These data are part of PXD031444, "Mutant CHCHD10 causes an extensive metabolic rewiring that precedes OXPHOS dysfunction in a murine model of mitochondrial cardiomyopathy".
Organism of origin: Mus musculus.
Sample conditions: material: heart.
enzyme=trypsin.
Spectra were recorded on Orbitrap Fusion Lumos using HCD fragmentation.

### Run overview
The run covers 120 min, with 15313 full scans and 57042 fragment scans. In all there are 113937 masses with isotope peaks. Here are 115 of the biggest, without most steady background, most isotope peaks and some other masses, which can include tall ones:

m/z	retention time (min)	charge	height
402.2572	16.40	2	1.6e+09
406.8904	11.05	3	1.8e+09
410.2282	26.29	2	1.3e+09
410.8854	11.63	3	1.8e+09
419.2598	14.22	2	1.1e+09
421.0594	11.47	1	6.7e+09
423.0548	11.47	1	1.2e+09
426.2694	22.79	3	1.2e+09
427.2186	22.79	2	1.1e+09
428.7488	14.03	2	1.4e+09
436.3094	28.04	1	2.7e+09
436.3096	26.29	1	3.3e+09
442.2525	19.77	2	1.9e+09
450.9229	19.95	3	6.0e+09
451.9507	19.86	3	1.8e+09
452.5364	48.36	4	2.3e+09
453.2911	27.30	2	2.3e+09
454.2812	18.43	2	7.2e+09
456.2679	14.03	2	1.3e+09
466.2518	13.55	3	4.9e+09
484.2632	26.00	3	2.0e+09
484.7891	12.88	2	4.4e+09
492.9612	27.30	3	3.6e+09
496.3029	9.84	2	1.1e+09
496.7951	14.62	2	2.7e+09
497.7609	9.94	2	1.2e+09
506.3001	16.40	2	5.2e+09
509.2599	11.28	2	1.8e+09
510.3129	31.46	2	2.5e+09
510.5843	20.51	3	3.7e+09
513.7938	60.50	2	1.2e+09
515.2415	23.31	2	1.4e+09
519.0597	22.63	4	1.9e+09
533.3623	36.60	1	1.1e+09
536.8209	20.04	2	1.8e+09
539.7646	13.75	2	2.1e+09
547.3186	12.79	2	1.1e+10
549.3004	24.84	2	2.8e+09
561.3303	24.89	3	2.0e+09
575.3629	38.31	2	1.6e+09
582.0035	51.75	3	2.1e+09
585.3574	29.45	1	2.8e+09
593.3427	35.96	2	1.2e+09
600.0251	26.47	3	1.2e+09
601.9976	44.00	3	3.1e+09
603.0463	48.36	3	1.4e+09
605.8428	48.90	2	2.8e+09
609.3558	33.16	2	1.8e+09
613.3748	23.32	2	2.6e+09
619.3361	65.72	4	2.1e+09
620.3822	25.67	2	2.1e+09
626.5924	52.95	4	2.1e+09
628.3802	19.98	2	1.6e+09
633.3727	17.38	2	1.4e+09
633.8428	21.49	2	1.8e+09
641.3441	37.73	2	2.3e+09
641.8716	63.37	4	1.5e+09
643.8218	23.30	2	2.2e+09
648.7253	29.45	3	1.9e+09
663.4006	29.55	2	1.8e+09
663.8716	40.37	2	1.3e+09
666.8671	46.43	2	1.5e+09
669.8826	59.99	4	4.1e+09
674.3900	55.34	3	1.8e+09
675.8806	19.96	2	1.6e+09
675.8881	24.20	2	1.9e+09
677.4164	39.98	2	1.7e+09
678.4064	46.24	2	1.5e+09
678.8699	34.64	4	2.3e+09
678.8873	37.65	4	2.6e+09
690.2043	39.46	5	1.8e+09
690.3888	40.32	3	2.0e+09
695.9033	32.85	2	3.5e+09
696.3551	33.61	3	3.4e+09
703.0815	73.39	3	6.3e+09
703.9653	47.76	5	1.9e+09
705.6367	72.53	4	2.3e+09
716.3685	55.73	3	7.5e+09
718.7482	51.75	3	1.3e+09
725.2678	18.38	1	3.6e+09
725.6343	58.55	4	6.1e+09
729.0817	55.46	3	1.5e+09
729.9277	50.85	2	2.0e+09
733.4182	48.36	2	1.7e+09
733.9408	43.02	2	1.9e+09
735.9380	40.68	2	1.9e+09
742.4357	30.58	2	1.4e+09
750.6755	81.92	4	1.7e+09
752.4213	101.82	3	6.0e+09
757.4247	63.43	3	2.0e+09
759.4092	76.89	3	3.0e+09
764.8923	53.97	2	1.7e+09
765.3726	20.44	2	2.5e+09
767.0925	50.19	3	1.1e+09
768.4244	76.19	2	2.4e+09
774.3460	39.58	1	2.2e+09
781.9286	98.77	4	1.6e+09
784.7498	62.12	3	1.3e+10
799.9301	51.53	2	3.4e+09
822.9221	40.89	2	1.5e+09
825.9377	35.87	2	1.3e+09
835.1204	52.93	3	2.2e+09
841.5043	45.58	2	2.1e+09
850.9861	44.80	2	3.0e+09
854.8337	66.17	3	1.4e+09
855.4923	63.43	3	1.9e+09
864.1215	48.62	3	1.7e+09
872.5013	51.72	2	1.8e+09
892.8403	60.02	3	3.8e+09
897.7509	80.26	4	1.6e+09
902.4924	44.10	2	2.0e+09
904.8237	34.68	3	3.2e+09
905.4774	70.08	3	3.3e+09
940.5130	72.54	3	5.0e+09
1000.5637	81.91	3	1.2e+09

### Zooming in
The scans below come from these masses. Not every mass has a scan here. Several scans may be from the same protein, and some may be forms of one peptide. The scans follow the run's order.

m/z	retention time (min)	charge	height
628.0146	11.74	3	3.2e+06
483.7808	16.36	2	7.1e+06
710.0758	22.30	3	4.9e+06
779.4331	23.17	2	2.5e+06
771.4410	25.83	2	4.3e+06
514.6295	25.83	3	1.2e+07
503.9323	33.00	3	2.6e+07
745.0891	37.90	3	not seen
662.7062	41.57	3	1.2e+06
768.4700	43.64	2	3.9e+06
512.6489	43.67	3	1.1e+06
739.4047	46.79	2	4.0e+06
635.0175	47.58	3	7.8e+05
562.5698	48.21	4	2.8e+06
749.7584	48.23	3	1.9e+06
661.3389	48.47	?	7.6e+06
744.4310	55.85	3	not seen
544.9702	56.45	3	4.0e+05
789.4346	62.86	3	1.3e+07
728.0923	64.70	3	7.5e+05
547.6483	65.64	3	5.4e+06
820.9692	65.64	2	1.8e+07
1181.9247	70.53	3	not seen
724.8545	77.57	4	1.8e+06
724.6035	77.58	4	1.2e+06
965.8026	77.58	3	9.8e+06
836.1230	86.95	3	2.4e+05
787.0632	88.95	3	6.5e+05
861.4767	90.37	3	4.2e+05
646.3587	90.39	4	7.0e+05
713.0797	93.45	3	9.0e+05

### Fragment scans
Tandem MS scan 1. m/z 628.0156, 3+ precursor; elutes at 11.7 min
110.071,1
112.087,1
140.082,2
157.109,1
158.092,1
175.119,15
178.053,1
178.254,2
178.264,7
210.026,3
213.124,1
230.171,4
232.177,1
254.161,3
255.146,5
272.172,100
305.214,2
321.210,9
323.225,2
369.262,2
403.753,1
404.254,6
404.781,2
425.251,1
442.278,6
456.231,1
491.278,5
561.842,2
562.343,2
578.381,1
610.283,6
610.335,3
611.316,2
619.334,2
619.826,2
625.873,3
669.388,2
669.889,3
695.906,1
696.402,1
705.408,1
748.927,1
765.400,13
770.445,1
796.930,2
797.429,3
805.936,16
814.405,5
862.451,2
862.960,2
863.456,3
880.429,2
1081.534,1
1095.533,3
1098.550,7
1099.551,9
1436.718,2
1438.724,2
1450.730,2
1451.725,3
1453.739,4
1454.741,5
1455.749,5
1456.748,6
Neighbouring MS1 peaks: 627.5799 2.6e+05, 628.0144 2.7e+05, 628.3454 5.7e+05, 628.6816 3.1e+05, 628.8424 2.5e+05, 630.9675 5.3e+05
First choice: [+304.2071]-K[+304.2071]AGQEQSASDPR
P(correct): 99%
Source protein: DmX-like protein 2 (Dmxl2, Q8BPN8)
Marked peaks:
112.087  Imm-R-NH3
157.109  y1-H2O
158.092  y1-NH3
175.119  y1
254.161  y2-H2O
255.146  y2-NH3
272.172  y2
305.214  intact tag
369.262  b1 2+
404.781  b2 2+
561.842  b5 2+
562.343  b5 2+ iso1
625.873  b6 2+
669.388  b7 2+
695.906  b8-H2O 2+
696.402  b8-H2O 2+ iso1
796.930  b10-H2O 2+
797.429  b10-NH3 2+
805.936  b10 2+

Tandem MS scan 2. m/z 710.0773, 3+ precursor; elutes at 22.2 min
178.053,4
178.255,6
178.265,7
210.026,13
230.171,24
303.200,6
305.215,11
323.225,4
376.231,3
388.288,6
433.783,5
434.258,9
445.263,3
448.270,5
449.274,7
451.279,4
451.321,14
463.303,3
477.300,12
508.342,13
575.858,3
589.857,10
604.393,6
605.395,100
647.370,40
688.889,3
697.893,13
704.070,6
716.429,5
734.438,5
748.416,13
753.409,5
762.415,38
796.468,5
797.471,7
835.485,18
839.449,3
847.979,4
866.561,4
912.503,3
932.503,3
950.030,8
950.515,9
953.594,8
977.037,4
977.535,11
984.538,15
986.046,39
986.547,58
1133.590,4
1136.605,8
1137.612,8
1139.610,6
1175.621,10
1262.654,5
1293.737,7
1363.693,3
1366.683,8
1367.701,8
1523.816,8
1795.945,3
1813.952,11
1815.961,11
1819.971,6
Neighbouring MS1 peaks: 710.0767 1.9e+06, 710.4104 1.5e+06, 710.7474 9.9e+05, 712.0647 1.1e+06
First choice: [+304.2071]-EK[+304.2071]SPQDTEPGK[+304.2071]
P(correct): 99%
Source protein: Prostate androgen-regulated mucin-like protein 1 homolog (Parm1, Q923D3)
Marked peaks:
303.200  y3 2+
305.215  intact tag
433.783  b2 2+
434.258  b1
451.321  y1
477.300  b3 2+
508.342  y2
589.857  b5 2+
605.395  y3
647.370  b6 2+
688.889  b7-H2O 2+
697.893  b7 2+
704.070  prec-H2O 3+
716.429  y4-H2O
734.438  y4
753.409  b8-H2O 2+
762.415  b8 2+
835.485  y5
839.449  b10 2+
847.979  y10 2+
866.561  b2
932.503  y6-H2O
950.515  y6
953.594  b3
1175.621  y8
1262.654  y9
1293.737  b6
1523.816  b8

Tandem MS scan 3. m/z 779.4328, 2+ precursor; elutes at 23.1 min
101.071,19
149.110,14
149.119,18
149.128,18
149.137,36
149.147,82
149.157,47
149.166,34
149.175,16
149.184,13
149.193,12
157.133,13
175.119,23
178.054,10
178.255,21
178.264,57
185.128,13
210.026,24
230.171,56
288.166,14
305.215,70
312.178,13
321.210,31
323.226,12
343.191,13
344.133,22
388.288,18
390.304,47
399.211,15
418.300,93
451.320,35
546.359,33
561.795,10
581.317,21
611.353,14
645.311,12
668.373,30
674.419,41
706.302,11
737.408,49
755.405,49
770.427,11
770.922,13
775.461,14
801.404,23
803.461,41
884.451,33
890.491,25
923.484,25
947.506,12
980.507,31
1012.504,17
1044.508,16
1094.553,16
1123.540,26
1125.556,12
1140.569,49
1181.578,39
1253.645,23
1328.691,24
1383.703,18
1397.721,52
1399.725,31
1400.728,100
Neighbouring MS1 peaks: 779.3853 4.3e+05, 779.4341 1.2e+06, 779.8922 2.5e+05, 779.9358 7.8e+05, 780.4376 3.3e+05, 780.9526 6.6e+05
First choice: [+304.2071]-IQQESGC[+57.0215]K[+304.2071]
P(correct): 99%
Source protein: Far upstream element-binding protein 1 (Fubp1, Q91WJ8)
Marked peaks:
101.071  Imm-Q
305.215  intact tag
390.304  a1
418.300  b1
451.320  y1
546.359  b2
611.353  y2
668.373  y3
674.419  b3
755.405  y4
770.427  prec-H2O 2+
770.922  prec-NH3 2+
775.461  a4
803.461  b4
884.451  y5
890.491  b5
947.506  b6
1012.504  y6
1123.540  y7-NH3
1140.569  y7

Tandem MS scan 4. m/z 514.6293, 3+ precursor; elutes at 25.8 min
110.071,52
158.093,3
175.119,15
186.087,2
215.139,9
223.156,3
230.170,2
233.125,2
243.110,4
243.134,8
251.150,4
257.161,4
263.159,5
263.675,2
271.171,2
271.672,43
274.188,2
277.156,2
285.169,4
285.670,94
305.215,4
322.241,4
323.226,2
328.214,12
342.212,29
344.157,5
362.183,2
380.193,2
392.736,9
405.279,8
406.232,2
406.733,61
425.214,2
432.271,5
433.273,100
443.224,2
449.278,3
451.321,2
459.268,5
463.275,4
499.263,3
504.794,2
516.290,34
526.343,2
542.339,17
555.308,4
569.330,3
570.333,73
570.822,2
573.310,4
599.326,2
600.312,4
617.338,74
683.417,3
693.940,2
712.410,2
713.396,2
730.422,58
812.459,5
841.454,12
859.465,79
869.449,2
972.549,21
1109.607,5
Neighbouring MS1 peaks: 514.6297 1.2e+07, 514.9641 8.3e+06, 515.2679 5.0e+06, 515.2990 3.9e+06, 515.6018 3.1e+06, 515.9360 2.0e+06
First choice: [+304.2071]-QHLEITGGQVR
P(correct): 99%
Source protein: Glutamine--tRNA ligase (Qars1, Q8BML9)
Marked peaks:
110.071  Imm-H
158.093  y1-NH3
175.119  y1
186.087  internal-GQ
215.139  internal-IT
223.156  internal-HL-CO
243.110  internal-GGQ
243.134  internal-LE
251.150  internal-HL
257.161  y2-NH3
274.188  y2
277.156  b2-NH3 2+
285.670  b2 2+
305.215  intact tag
342.212  b3 2+
344.157  internal-TGGQ
362.183  internal-HLE-H2O
380.193  internal-HLE
405.279  a1
406.733  b4 2+
433.273  b1
459.268  y4
463.275  b5 2+
499.263  y5-NH3
504.794  b6-H2O 2+
516.290  y5
542.339  a2
555.308  y10 2+
570.333  b2
570.822  b8 2+
599.326  y6-H2O
600.312  y6-NH3
617.338  y6
683.417  b3
712.410  y7-H2O
713.396  y7-NH3
730.422  y7
812.459  b4
841.454  y8-H2O
859.465  y8
972.549  y9
1109.607  y10

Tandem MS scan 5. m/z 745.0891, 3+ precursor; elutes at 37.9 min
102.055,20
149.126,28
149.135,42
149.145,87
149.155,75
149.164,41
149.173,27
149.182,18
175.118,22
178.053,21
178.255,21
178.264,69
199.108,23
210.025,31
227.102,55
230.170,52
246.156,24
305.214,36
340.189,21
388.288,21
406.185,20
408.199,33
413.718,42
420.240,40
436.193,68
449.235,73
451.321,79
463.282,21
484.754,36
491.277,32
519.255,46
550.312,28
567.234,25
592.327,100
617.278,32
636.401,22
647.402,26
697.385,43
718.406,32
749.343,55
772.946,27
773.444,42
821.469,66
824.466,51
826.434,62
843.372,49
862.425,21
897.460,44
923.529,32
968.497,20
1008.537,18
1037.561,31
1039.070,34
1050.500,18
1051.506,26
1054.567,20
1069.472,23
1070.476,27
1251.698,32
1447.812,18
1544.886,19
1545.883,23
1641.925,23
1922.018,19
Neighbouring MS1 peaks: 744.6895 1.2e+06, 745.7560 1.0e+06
First choice: [+304.2071]-DATPPPVPAERPSYK[+304.2071]
P(correct): 99%
Source protein: DmX-like protein 2 (Dmxl2, Q8BPN8)
Marked peaks:
102.055  Imm-E
305.214  intact tag
420.240  b1
451.321  y1
463.282  a2
491.277  b2
592.327  b3
718.406  b11 2+
772.946  y11 2+
773.444  y11 2+ iso1
821.469  y12 2+
1251.698  y8
1447.812  y10
1544.886  y11
1545.883  y11 iso1
1641.925  y12

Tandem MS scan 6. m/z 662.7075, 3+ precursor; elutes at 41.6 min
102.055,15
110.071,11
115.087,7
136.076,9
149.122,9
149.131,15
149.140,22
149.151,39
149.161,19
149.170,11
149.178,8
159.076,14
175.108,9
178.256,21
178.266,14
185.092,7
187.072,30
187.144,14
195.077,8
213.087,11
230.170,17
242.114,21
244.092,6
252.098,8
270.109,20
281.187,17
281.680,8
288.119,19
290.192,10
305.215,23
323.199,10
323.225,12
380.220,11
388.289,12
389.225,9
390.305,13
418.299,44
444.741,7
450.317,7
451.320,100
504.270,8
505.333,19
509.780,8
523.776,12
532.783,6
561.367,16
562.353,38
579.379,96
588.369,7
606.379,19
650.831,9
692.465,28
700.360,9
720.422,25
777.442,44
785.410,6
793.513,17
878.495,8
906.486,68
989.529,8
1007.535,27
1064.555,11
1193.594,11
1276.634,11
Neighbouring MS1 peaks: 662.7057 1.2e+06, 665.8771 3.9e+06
First choice: [+304.2071]-ISTGGGETGETLQK[+304.2071]
P(correct): 99%
Source protein: Periostin (Postn, Q62009)
Marked peaks:
102.055  Imm-E
159.076  internal-TG
187.072  internal-GE
244.092  internal-GGE
270.109  internal-GET-H2O
281.680  y2-NH3 2+
288.119  internal-GET
290.192  y2 2+
305.215  intact tag
390.305  a1
418.299  b1
451.320  y1
505.333  b2
561.367  y2-H2O
562.353  y2-NH3
579.379  y2
588.369  b3-H2O
606.379  b3
692.465  y3
720.422  b5
777.442  b6
793.513  y4
878.495  a7
906.486  b7
989.529  b8-H2O
1007.535  b8
1064.555  b9
1193.594  b10
1276.634  b11-H2O

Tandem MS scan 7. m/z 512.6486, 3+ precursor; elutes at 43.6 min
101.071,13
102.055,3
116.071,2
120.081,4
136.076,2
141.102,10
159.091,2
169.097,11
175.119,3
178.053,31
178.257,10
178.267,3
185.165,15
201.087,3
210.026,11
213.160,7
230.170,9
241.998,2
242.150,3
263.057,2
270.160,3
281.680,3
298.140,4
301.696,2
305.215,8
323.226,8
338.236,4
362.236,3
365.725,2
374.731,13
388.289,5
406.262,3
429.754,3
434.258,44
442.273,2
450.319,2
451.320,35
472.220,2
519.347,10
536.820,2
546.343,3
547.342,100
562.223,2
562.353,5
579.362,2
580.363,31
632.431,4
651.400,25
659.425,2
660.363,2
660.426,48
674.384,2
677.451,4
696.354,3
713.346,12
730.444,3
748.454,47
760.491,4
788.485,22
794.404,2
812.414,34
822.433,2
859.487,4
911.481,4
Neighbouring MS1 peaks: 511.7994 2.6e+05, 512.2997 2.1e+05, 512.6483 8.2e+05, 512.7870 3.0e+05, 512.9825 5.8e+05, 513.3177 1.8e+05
First choice: [+304.2071]-EIIQPAEK[+304.2071]
P(correct): 99%
Source protein: Periostin (Postn, Q62009)
Marked peaks:
101.071  Imm-Q
102.055  Imm-E
141.102  internal-PA-CO
169.097  internal-PA
201.087  internal-AE
242.150  internal-IQ
281.680  y2-H2O 2+
298.140  internal-PAE
305.215  intact tag
365.725  y4-H2O 2+
374.731  y4 2+
406.262  a1
429.754  y5-H2O 2+
434.258  b1
451.320  y1
519.347  a2
547.342  b2
562.353  y2-H2O
580.363  y2
632.431  a3
651.400  y3
660.426  b3
730.444  y4-H2O
748.454  y4
760.491  a4
788.485  b4
859.487  y5-NH3

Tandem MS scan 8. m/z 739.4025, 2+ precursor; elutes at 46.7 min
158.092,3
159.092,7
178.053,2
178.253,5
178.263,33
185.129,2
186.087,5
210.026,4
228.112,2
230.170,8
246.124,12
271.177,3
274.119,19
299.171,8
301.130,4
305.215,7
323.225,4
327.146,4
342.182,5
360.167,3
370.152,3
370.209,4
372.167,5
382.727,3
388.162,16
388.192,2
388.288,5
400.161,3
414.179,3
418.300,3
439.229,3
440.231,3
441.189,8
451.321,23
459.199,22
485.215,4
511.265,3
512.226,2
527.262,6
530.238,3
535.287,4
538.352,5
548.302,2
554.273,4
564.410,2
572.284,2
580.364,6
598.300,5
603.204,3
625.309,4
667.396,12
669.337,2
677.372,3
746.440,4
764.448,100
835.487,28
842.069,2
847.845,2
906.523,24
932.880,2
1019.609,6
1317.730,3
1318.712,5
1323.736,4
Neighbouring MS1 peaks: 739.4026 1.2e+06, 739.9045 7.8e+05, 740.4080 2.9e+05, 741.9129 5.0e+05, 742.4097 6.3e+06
First choice: SWNALAAPSEK[+304.2071]
P(correct): 99%
Source protein: Cytoplasmic aconitate hydratase (Aco1, P28271)
Marked peaks:
158.092  internal-NA-CO
159.092  Imm-W
185.129  internal-AL
186.087  internal-NA
246.124  a2
274.119  b2
299.171  internal-NAL
301.130  internal-WN
305.215  intact tag
360.167  a3
370.152  b3-H2O
370.209  internal-NALA
372.167  internal-WNA
388.162  b3
441.189  b4-H2O
451.321  y1
459.199  b4
554.273  b5-H2O
572.284  b5
580.364  y2
625.309  b6-H2O
667.396  y3
746.440  y4-H2O
764.448  y4
835.487  y5
906.523  y6
1019.609  y7

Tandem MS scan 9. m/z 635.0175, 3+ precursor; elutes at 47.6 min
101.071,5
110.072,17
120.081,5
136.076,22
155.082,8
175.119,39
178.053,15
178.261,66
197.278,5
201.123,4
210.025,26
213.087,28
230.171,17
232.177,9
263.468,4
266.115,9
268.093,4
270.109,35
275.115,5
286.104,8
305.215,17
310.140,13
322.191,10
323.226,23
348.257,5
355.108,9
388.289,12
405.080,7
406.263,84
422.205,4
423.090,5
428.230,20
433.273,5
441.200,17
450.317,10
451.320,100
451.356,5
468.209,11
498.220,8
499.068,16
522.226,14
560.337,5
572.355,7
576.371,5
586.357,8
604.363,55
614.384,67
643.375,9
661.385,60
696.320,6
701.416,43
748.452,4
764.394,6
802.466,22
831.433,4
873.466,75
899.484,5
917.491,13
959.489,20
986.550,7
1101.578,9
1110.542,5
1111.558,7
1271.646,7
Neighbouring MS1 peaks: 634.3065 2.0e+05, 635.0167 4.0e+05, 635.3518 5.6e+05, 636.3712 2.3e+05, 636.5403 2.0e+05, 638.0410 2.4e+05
First choice: [+304.2071]-TPTGPDLDTSYK[+304.2071]
P(correct): 99%
Source protein: Nesprin-1 (Syne1, Q6ZWR6)
Marked peaks:
136.076  Imm-Y
155.082  internal-GP
213.087  internal-PD
270.109  internal-GPD
305.215  intact tag
406.263  b1
441.200  internal-PDLD
451.320  y1
468.209  internal-PTGPD
576.371  a3
586.357  b3-H2O
604.363  b3
614.384  y2
643.375  b4-H2O
661.385  b4
701.416  y3
802.466  y4
873.466  b6
899.484  y5-H2O
917.491  y5
986.550  b7
1101.578  b8
1271.646  b10-H2O

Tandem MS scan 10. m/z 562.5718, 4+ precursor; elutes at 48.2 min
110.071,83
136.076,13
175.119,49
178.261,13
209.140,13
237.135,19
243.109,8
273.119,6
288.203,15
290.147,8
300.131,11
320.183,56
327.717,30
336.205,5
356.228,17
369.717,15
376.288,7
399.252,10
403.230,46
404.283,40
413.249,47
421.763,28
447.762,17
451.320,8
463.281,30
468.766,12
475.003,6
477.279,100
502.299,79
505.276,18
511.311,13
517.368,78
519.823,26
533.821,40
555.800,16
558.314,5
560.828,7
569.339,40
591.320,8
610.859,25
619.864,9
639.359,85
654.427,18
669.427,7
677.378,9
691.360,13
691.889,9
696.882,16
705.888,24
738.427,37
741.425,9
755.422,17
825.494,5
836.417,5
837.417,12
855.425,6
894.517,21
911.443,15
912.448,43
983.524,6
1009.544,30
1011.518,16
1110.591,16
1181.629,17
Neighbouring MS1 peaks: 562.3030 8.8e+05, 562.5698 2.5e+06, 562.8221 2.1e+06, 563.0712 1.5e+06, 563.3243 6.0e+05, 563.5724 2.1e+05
First choice: [+304.2071]-VIHGNQIATN[+0.9840]GVVHVIDR
P(correct): 99%
Source protein: Periostin (Postn, Q62009)
Marked peaks:
110.071  Imm-H
175.119  y1
209.140  internal-VH-CO
237.135  internal-VH
243.109  internal-NQ
273.119  y2-NH3
290.147  y2
300.131  internal-GNQ
320.183  y5 2+
327.717  b3 2+
336.205  internal-VVH
356.228  b4 2+
369.717  y6 2+
376.288  a1
403.230  y3
404.283  b1
413.249  b5 2+
447.762  y8 2+
468.766  b6-NH3 2+
477.279  b6 2+
502.299  y4
505.276  y9 2+
517.368  b2
533.821  b7 2+
555.800  y10 2+
558.314  prec-NH3 4+
560.828  b8-NH3 2+
569.339  b8 2+
591.320  y11 2+
610.859  b9-H2O 2+
619.864  b9 2+
639.359  y5
654.427  b3
677.378  b10 2+
696.882  b11-H2O 2+
705.888  b11 2+
738.427  y6
755.422  b12 2+
825.494  b5
894.517  y8
1009.544  y9
1110.591  y10
1181.629  y11

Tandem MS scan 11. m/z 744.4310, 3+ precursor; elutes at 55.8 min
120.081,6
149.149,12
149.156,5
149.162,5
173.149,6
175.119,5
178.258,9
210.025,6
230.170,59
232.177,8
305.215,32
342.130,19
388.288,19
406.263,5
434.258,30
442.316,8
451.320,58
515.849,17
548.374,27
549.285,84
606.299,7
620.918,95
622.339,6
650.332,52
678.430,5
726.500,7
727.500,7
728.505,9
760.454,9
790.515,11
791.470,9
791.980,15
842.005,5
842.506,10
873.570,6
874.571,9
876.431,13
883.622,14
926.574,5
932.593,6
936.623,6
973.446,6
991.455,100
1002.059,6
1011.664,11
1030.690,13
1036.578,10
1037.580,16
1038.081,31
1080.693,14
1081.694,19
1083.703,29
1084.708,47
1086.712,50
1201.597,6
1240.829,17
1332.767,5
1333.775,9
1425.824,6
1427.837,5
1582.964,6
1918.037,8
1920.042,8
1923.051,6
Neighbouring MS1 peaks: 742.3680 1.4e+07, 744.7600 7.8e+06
First choice: [+304.2071]-EDTPEDPLFK[+304.2071]K[+304.2071]
P(correct): 99%
Source protein: Dehydrogenase/reductase SDR family member 1 (Dhrs1, Q99L04)
Marked peaks:
120.081  Imm-F
305.215  intact tag
342.130  internal-PED
406.263  a1
434.258  b1
442.316  y2 2+
451.320  y1
515.849  y3 2+
549.285  b2
620.918  y5 2+
622.339  a3
650.332  b3
678.430  y6 2+
790.515  internal-PLFK[+304.2071]
842.005  y9 2+
842.506  y9 2+ iso1
876.431  b5
883.622  y2
973.446  b6-H2O
991.455  b6
1030.690  y3
1201.597  b8
1240.829  y5

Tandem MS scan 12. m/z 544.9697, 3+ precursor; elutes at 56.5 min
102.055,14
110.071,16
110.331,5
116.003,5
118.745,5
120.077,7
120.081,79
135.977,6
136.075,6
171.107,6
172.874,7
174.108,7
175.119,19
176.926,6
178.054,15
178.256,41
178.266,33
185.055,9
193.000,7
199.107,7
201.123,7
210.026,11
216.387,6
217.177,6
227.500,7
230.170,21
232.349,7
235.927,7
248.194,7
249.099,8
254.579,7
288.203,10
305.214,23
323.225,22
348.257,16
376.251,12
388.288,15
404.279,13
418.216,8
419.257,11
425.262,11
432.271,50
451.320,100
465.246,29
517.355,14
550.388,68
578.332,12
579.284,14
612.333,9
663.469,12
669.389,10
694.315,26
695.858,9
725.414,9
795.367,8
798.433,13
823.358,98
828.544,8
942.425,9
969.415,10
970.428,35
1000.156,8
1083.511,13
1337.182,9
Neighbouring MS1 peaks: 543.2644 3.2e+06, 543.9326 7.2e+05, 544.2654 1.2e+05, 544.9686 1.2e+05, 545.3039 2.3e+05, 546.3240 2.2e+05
First choice: [+304.2071]-NC[+57.0215]DEFLVK[+304.2071]
P(correct): 99%
Source protein: Cytoplasmic aconitate hydratase (Aco1, P28271)
Marked peaks:
102.055  Imm-E
120.081  Imm-F
305.214  intact tag
419.257  b1
451.320  y1
550.388  y2
579.284  b2
663.469  y3
694.315  b3
795.367  a4
823.358  b4
942.425  a5
970.428  b5
1083.511  b6

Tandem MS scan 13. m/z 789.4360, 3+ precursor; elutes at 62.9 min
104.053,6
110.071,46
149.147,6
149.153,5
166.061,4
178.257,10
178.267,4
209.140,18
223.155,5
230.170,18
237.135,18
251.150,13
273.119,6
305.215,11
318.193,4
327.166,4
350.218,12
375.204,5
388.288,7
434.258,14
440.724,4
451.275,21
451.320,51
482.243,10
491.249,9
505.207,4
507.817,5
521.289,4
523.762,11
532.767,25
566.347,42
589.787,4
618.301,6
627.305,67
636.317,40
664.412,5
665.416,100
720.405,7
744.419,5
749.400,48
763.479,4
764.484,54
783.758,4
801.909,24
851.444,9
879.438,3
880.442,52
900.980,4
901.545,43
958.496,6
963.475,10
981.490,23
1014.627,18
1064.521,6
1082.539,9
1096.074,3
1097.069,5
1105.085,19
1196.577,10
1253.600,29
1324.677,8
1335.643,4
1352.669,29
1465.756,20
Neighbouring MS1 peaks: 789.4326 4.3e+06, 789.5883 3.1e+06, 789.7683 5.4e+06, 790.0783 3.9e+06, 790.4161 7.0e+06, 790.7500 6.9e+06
First choice: [+304.2071]-ESDIMTTNGVIHVVDK[+304.2071]
P(correct): 99%
Source protein: Periostin (Postn, Q62009)
Marked peaks:
104.053  Imm-M
110.071  Imm-H
209.140  internal-HV-CO
223.155  internal-IH-CO
237.135  internal-HV
251.150  internal-IH
273.119  internal-TNG
305.215  intact tag
350.218  internal-VIH
434.258  b1
451.275  y5 2+
451.320  y1
507.817  y6 2+
521.289  b2
566.347  y2
618.301  b3-H2O
636.317  b3
665.416  y3
749.400  b4
764.484  y4
783.758  prec-NH3 3+
801.909  b12 2+
851.444  b13 2+
880.442  b5
900.980  b14 2+
901.545  y5
958.496  b15 2+
963.475  b6-H2O
981.490  b6
1014.627  y6
1064.521  b7-H2O
1082.539  b7
1196.577  b8
1253.600  b9
1324.677  a10
1335.643  b10-NH3
1352.669  b10
1465.756  b11

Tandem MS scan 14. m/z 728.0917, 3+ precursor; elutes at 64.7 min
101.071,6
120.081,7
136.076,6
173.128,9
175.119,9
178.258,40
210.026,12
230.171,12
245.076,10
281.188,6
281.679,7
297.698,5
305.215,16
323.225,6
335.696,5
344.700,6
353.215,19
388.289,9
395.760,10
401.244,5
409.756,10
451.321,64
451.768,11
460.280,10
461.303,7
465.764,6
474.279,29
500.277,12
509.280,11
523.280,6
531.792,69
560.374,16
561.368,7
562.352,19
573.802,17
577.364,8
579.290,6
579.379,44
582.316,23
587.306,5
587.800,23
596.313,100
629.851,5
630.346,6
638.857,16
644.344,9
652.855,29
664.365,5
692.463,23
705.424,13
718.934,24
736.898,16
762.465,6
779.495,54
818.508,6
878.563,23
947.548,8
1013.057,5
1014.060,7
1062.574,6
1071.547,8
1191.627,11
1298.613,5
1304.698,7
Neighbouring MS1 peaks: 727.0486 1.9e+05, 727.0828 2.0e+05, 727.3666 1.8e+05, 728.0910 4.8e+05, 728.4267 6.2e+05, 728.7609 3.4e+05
First choice: [+304.2071]-SEALLELVQDQSLK[+304.2071] via the M+1 peak
P(correct): 60%
Source protein: Nesprin-1 (Syne1, Q6ZWR6), if the peptide is right
Marked peaks:
101.071  Imm-Q
451.321  y1
705.424  b4
762.465  y4-NH3
779.495  y4
818.508  b5
947.548  b6

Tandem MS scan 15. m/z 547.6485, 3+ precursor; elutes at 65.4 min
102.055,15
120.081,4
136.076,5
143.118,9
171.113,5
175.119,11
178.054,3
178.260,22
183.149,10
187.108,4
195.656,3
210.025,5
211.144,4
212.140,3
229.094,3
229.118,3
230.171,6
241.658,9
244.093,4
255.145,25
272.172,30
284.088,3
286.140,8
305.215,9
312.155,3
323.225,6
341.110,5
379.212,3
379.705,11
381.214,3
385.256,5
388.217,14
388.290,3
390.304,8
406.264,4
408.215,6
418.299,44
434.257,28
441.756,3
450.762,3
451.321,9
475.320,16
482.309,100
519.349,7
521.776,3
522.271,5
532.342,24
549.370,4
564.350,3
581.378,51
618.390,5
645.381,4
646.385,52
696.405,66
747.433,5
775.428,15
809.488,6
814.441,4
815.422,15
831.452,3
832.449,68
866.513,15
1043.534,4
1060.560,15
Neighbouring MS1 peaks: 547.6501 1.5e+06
First choice: [+304.2071]-IGGNEGIDVPIPR
P(correct): 99%
Source protein: Far upstream element-binding protein 1 (Fubp1, Q91WJ8)
Marked peaks:
102.055  Imm-E
143.118  internal-GI-CO
171.113  internal-GI
175.119  y1
183.149  internal-PI-CO
211.144  internal-PI
229.094  internal-GGN
229.118  internal-ID
241.658  y4 2+
244.093  internal-NE
255.145  y2-NH3
272.172  y2
286.140  internal-GID
305.215  intact tag
312.155  internal-DVP
385.256  y3
390.304  a1
418.299  b1
475.320  b2
482.309  y4
532.342  b3
564.350  y5-NH3
581.378  y5
618.390  a4
646.385  b4
696.405  y6
747.433  a5
775.428  b5
809.488  y7
814.441  b6-H2O
815.422  b6-NH3
832.449  b6
866.513  y8
1043.534  b8-NH3
1060.560  b8

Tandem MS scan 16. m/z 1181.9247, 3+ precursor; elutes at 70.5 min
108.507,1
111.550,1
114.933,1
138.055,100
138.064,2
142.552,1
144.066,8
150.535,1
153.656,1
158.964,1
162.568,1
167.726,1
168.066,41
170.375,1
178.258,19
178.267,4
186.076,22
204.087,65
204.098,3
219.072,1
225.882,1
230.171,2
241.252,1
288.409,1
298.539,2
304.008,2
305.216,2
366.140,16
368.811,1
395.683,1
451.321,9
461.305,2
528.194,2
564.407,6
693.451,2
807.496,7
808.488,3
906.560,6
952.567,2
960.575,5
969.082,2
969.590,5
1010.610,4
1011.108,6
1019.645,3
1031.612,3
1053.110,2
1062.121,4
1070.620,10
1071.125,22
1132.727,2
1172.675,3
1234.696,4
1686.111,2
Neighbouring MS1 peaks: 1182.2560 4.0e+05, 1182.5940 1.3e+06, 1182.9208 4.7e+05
First choice: [+304.2071]-GVNETLLVNELK[+304.2071] with an N-glycan of about 1607 Da, composition not settled
P(correct): 90%
Source protein: Periostin (Postn, Q62009)
Marked peaks:
138.055  ox HexNAc fragment
144.066  ox HexNAc fragment
168.066  ox HexNAc-2H2O
186.076  ox HexNAc-H2O
204.087  ox HexNAc
305.216  intact tag
366.140  ox HexHexNAc
451.321  y1
461.305  b2
528.194  ox Hex2HexNAc
564.407  y2
693.451  y3
807.496  y4
906.560  y5
969.082  Y0 2+
969.590  Y0 2+ iso1
1019.645  y6
1031.612  b7
1070.620  Y1 2+
1071.125  Y1 2+ iso1
1132.727  y7

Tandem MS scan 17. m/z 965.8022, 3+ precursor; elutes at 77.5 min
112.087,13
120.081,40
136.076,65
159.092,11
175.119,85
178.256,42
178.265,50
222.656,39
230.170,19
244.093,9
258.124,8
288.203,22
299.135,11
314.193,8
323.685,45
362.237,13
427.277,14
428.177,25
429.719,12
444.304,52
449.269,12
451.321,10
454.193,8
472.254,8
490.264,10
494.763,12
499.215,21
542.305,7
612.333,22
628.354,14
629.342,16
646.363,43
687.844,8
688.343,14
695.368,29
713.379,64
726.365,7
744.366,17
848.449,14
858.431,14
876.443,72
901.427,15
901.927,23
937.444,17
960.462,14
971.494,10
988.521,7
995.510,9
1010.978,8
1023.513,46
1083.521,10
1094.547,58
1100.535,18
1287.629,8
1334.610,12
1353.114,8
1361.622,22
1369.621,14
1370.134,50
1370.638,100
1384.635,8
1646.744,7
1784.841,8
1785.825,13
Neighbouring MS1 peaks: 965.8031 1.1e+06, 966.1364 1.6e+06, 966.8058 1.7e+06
First choice: [+304.2071]-GSYTYFAPSNEAWENLDSDIRR
P(correct): 99%
Source protein: Periostin (Postn, Q62009)
Marked peaks:
112.087  Imm-R-NH3
120.081  Imm-F
136.076  Imm-Y
159.092  Imm-W
175.119  y1
222.656  y3 2+
244.093  internal-NE
258.124  internal-AW
299.135  internal-PSN
314.193  y2-NH3
323.685  y5 2+
362.237  b1
427.277  y3-NH3
428.177  internal-PSNE
444.304  y3
449.269  b2
472.254  internal-SDIR
494.763  y8 2+
499.215  internal-PSNEA
542.305  y4-NH3
612.333  b3
628.354  y5-H2O
629.342  y5-NH3
646.363  y5
687.844  y11 2+
695.368  b4-H2O
713.379  b4
744.366  y6-NH3
848.449  a5
858.431  b5-H2O
876.443  b5
901.427  y15 2+
901.927  y15 2+ iso1
971.494  y8-NH3
988.521  y8
995.510  a6
1023.513  b6
1094.547  b7
1100.535  y9-NH3

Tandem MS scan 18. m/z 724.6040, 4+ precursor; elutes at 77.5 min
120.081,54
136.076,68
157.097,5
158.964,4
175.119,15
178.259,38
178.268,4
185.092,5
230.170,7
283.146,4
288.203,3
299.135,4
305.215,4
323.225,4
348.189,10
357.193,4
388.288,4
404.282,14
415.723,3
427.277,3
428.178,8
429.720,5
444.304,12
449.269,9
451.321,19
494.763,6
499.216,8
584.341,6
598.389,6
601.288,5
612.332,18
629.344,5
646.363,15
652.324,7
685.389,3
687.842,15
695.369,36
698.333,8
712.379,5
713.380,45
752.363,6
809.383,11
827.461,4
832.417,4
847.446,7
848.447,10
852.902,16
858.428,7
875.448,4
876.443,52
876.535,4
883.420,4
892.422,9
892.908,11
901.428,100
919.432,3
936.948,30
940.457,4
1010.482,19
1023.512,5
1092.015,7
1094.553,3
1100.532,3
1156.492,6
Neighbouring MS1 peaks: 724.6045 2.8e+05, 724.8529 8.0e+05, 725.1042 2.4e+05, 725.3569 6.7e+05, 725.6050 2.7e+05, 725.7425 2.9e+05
The same neutral mass as scan 17, in a different charge state and at about the same time. The peaks in common include that scan's b6, b7, y1, y3, y5, y8 2+, y11 2+ and y15 2+.
First choice: [+304.2071]-GSYTYFAPSNEAWENLDSDIRR
P(correct): 98%
Source protein: Periostin (Postn, Q62009)
Marked peaks:
120.081  Imm-F
136.076  Imm-Y
157.097  internal-PS-CO
175.119  y1
185.092  internal-PS
299.135  internal-PSN
305.215  intact tag
427.277  y3-NH3
428.178  internal-PSNE
444.304  y3
449.269  b2
494.763  y8 2+
499.216  internal-PSNEA
584.341  a3
601.288  y15 3+
612.332  b3
646.363  y5
652.324  y10 2+
685.389  a4
687.842  y11 2+
695.369  b4-H2O
713.380  b4
752.363  y12 2+
809.383  y13 2+
848.447  a5
852.902  y14 2+
858.428  b5-H2O
876.443  b5
892.422  y15-H2O 2+
892.908  y15-NH3 2+
901.428  y15 2+
936.948  y16 2+
1010.482  y17 2+
1023.512  b6
1092.015  y18 2+
1094.553  b7
1100.532  y9-NH3

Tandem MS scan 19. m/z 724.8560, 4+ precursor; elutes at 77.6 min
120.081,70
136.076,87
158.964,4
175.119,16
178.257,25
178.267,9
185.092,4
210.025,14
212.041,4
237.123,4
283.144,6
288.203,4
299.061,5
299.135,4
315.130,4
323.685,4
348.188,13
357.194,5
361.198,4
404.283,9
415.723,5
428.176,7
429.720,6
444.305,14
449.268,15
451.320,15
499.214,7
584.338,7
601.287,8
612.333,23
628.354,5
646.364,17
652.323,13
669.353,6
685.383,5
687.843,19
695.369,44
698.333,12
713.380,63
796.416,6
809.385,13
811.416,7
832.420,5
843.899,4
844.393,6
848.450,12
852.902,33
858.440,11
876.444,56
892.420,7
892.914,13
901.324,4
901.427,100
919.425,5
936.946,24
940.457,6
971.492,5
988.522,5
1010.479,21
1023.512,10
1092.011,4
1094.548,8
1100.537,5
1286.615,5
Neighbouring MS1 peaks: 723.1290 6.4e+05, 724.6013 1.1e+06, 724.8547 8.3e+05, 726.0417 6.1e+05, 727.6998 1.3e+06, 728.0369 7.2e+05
First choice: [+304.2071]-GSYTYFAPSNEAWENLDSDIRR via the M+1 peak
P(correct): 98%
Source protein: Periostin (Postn, Q62009)
Marked peaks:
120.081  Imm-F
136.076  Imm-Y
175.119  y1
185.092  internal-PS
299.135  internal-PSN
315.130  internal-NEA
323.685  y5 2+
428.176  internal-PSNE
444.305  y3
449.268  b2
499.214  internal-PSNEA
584.338  a3
601.287  y15 3+
612.333  b3
628.354  y5-H2O
646.364  y5
652.323  y10 2+
685.383  a4
687.843  y11 2+
695.369  b4-H2O
713.380  b4
809.385  y13 2+
843.899  y14-H2O 2+
844.393  y14-NH3 2+
848.450  a5
852.902  y14 2+
858.440  b5-H2O
876.444  b5
892.420  y15-H2O 2+
892.914  y15-NH3 2+
901.427  y15 2+
936.946  y16 2+
971.492  y8-NH3
988.522  y8
1010.479  y17 2+
1023.512  b6
1092.011  y18 2+
1094.548  b7
1100.537  y9-NH3
1286.615  y10-NH3

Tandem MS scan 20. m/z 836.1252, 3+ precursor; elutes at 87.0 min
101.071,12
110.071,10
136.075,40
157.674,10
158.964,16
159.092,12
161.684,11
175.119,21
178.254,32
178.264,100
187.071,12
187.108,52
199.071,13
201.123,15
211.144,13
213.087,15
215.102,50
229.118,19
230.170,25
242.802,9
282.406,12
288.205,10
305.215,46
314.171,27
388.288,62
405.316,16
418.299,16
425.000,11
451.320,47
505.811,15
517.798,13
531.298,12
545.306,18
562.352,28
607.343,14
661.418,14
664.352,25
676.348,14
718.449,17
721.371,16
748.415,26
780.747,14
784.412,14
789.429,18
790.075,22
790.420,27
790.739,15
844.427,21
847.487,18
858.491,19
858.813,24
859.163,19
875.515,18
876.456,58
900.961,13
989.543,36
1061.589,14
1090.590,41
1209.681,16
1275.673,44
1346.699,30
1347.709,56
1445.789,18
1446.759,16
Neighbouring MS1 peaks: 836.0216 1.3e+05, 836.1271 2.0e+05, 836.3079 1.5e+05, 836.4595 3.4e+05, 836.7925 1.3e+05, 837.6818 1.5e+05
First choice: DVVEK[+304.2071]GEVAGQTLSLMEQLR
P(correct): 99%
Source protein: Glutamine--tRNA ligase (Qars1, Q8BML9)
Marked peaks:
101.071  Imm-Q
175.119  y1
187.108  a2
215.102  b2
288.205  y2
305.215  intact tag
314.171  b3
531.298  b7 2+
545.306  y4
607.343  b9-H2O 2+
661.418  internal-VEK[+304.2071]
676.348  y5
748.415  internal-EK[+304.2071]GE
789.429  y6
858.491  b5-NH3
875.515  b5
876.456  y7
989.543  y8
1061.589  b7
1090.590  y9
1275.673  y11
1346.699  y12
1445.789  y13

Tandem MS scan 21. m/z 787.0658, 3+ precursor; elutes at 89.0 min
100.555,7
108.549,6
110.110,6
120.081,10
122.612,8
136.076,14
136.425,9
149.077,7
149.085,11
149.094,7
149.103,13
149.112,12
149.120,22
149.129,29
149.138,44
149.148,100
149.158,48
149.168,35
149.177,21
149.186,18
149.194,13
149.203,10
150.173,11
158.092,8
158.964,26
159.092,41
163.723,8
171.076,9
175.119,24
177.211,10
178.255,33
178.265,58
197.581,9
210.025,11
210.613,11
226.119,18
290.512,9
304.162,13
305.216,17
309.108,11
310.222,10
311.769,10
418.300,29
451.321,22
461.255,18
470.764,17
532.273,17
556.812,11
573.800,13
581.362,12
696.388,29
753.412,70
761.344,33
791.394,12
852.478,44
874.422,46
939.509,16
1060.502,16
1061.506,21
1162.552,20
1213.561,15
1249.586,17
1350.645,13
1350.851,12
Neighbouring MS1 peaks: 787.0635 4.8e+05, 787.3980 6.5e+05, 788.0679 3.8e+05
First choice: [+304.2071]-LYDGVSATSTWLNDVEER
P(correct): 99%
Source protein: Nesprin-1 (Syne1, Q6ZWR6)
Marked peaks:
136.076  Imm-Y
158.092  y1-NH3
159.092  Imm-W
175.119  y1
304.162  y2
305.216  intact tag
418.300  b1
532.273  y4
581.362  b2
696.388  b3
753.412  b4
761.344  y6
852.478  b5
874.422  y7
939.509  b6
1060.502  y8

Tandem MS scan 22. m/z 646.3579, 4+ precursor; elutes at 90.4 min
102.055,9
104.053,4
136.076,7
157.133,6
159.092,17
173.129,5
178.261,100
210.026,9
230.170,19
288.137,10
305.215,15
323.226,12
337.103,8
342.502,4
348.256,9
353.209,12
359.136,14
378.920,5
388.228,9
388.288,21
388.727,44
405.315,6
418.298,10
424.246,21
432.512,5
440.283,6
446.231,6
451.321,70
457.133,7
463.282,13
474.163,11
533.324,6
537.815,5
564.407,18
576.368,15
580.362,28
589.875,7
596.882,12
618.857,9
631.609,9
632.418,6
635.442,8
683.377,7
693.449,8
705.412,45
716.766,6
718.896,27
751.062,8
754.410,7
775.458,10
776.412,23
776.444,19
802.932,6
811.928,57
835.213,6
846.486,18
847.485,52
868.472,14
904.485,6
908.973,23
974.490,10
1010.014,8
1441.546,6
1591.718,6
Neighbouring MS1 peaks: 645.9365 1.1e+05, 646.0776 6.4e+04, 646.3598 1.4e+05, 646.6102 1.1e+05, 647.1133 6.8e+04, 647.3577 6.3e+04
First choice: [+304.2071]-ASLEAAIADAEQRGEMAIK[+304.2071]
P(correct): 99%
Source protein: Keratin, type II cytoskeletal 8 (Krt8, P11679) (or a close relative)
Marked peaks:
102.055  Imm-E
104.053  Imm-M
305.215  intact tag
348.256  a1
451.321  y1
463.282  b2
564.407  y2
576.368  b3
618.857  y8 2+
635.442  y3
683.377  y9 2+
705.412  b4
718.896  y10 2+
776.412  y11 2+
776.444  b5
811.928  y12 2+
847.485  b6
868.472  y13 2+
908.973  b15 2+
974.490  b16 2+
1010.014  b17 2+

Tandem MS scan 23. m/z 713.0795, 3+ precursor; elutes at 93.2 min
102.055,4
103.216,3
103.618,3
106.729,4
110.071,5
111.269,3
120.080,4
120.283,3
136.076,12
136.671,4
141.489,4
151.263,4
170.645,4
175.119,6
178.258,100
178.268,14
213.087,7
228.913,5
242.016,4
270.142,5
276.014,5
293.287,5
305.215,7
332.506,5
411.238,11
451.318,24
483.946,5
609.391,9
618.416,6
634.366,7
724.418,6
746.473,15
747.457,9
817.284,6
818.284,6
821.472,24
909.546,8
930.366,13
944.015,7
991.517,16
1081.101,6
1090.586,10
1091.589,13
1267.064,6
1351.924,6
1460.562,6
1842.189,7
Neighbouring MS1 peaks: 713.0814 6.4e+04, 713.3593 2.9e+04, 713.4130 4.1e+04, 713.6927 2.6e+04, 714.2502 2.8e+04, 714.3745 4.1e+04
First choice: NGVIHLIDEVLIPDSAK[+304.2071]
P(correct): 99%
Source protein: Periostin (Postn, Q62009)
Marked peaks:
102.055  Imm-E
110.071  Imm-H
305.215  intact tag
411.238  y5 2+
451.318  y1
609.391  y3
634.366  b6
724.418  y4
747.457  b7
821.472  y5
991.517  b9
1090.586  b10
1091.589  b10 iso1

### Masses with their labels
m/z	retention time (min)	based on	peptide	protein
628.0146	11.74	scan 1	[+304.2071]-K[+304.2071]AGQEQSASDPR	Dmxl2
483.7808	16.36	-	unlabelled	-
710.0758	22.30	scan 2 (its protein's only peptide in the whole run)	[+304.2071]-EK[+304.2071]SPQDTEPGK[+304.2071]	Parm1 (rests on one peptide)
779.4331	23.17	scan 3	[+304.2071]-IQQESGC[+57.0215]K[+304.2071]	Fubp1
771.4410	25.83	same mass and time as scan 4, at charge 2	[+304.2071]-QHLEITGGQVR	Qars1
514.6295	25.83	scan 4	[+304.2071]-QHLEITGGQVR	Qars1
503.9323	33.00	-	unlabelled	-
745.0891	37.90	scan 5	[+304.2071]-DATPPPVPAERPSYK[+304.2071]	Dmxl2
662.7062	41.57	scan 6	[+304.2071]-ISTGGGETGETLQK[+304.2071]	Postn
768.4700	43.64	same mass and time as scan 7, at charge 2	[+304.2071]-EIIQPAEK[+304.2071]	Postn
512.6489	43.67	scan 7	[+304.2071]-EIIQPAEK[+304.2071]	Postn
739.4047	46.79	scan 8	SWNALAAPSEK[+304.2071]	Aco1
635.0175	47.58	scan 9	[+304.2071]-TPTGPDLDTSYK[+304.2071]	Syne1
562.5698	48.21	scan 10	[+304.2071]-VIHGNQIATN[+0.9840]GVVHVIDR	Postn
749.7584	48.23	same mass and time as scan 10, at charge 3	[+304.2071]-VIHGNQIATN[+0.9840]GVVHVIDR	Postn
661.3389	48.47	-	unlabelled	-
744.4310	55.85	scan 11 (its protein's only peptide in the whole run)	[+304.2071]-EDTPEDPLFK[+304.2071]K[+304.2071]	Dhrs1 (rests on one peptide)
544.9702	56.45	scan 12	[+304.2071]-NC[+57.0215]DEFLVK[+304.2071]	Aco1
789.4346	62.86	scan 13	[+304.2071]-ESDIMTTNGVIHVVDK[+304.2071]	Postn
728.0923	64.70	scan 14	[+304.2071]-SEALLELVQDQSLK[+304.2071] via the M+1 peak (uncertain)	Syne1, if the peptide is right
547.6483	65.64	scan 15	[+304.2071]-IGGNEGIDVPIPR	Fubp1
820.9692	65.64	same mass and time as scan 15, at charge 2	[+304.2071]-IGGNEGIDVPIPR	Fubp1
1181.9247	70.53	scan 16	[+304.2071]-GVNETLLVNELK[+304.2071] plus an N-glycan near 1607 Da; its composition is open	Postn
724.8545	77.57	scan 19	[+304.2071]-GSYTYFAPSNEAWENLDSDIRR via the M+1 peak	Postn
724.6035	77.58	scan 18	[+304.2071]-GSYTYFAPSNEAWENLDSDIRR	Postn
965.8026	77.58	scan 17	[+304.2071]-GSYTYFAPSNEAWENLDSDIRR	Postn
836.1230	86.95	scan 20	DVVEK[+304.2071]GEVAGQTLSLMEQLR	Qars1
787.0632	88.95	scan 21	[+304.2071]-LYDGVSATSTWLNDVEER	Syne1
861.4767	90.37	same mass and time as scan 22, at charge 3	[+304.2071]-ASLEAAIADAEQRGEMAIK[+304.2071]	Krt8 (or a close relative)
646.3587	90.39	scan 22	[+304.2071]-ASLEAAIADAEQRGEMAIK[+304.2071]	Krt8 (or a close relative)
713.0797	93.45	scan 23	NGVIHLIDEVLIPDSAK[+304.2071]	Postn

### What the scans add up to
- Scans 1 and 5: 2 peptides of DmX-like protein 2 (Dmxl2, Q8BPN8). These scans cover residues 2002-2013 and 2427-2441 of its 3032 residues.
- Scans 3 and 15: 2 peptides of Far upstream element-binding protein 1 (Fubp1, Q91WJ8). These scans cover residues 122-129 and 268-280 of its 651 residues.
- Scans 4 and 20: 2 peptides of Glutamine--tRNA ligase (Qars1, Q8BML9). These scans cover residues 206-225 and 255-265 of its 775 residues.
- Scans 6, 7, 10, 13, 16, 17, 18, 19 and 23: 7 peptides of Periostin (Postn, Q62009). These scans cover residues 132-153, 213-230, 357-373, 492-499, 599-610, 613-628 and 767-780 of its 838 residues.
- Scans 8 and 12: 2 peptides of Cytoplasmic aconitate hydratase (Aco1, P28271). These scans cover residues 49-56 and 622-632 of its 889 residues.
- Scans 9 and 21: 2 peptides of Nesprin-1 (Syne1, Q6ZWR6). These scans cover residues 6386-6403 and 8363-8374 of its 8799 residues. Scan 14 may belong here too.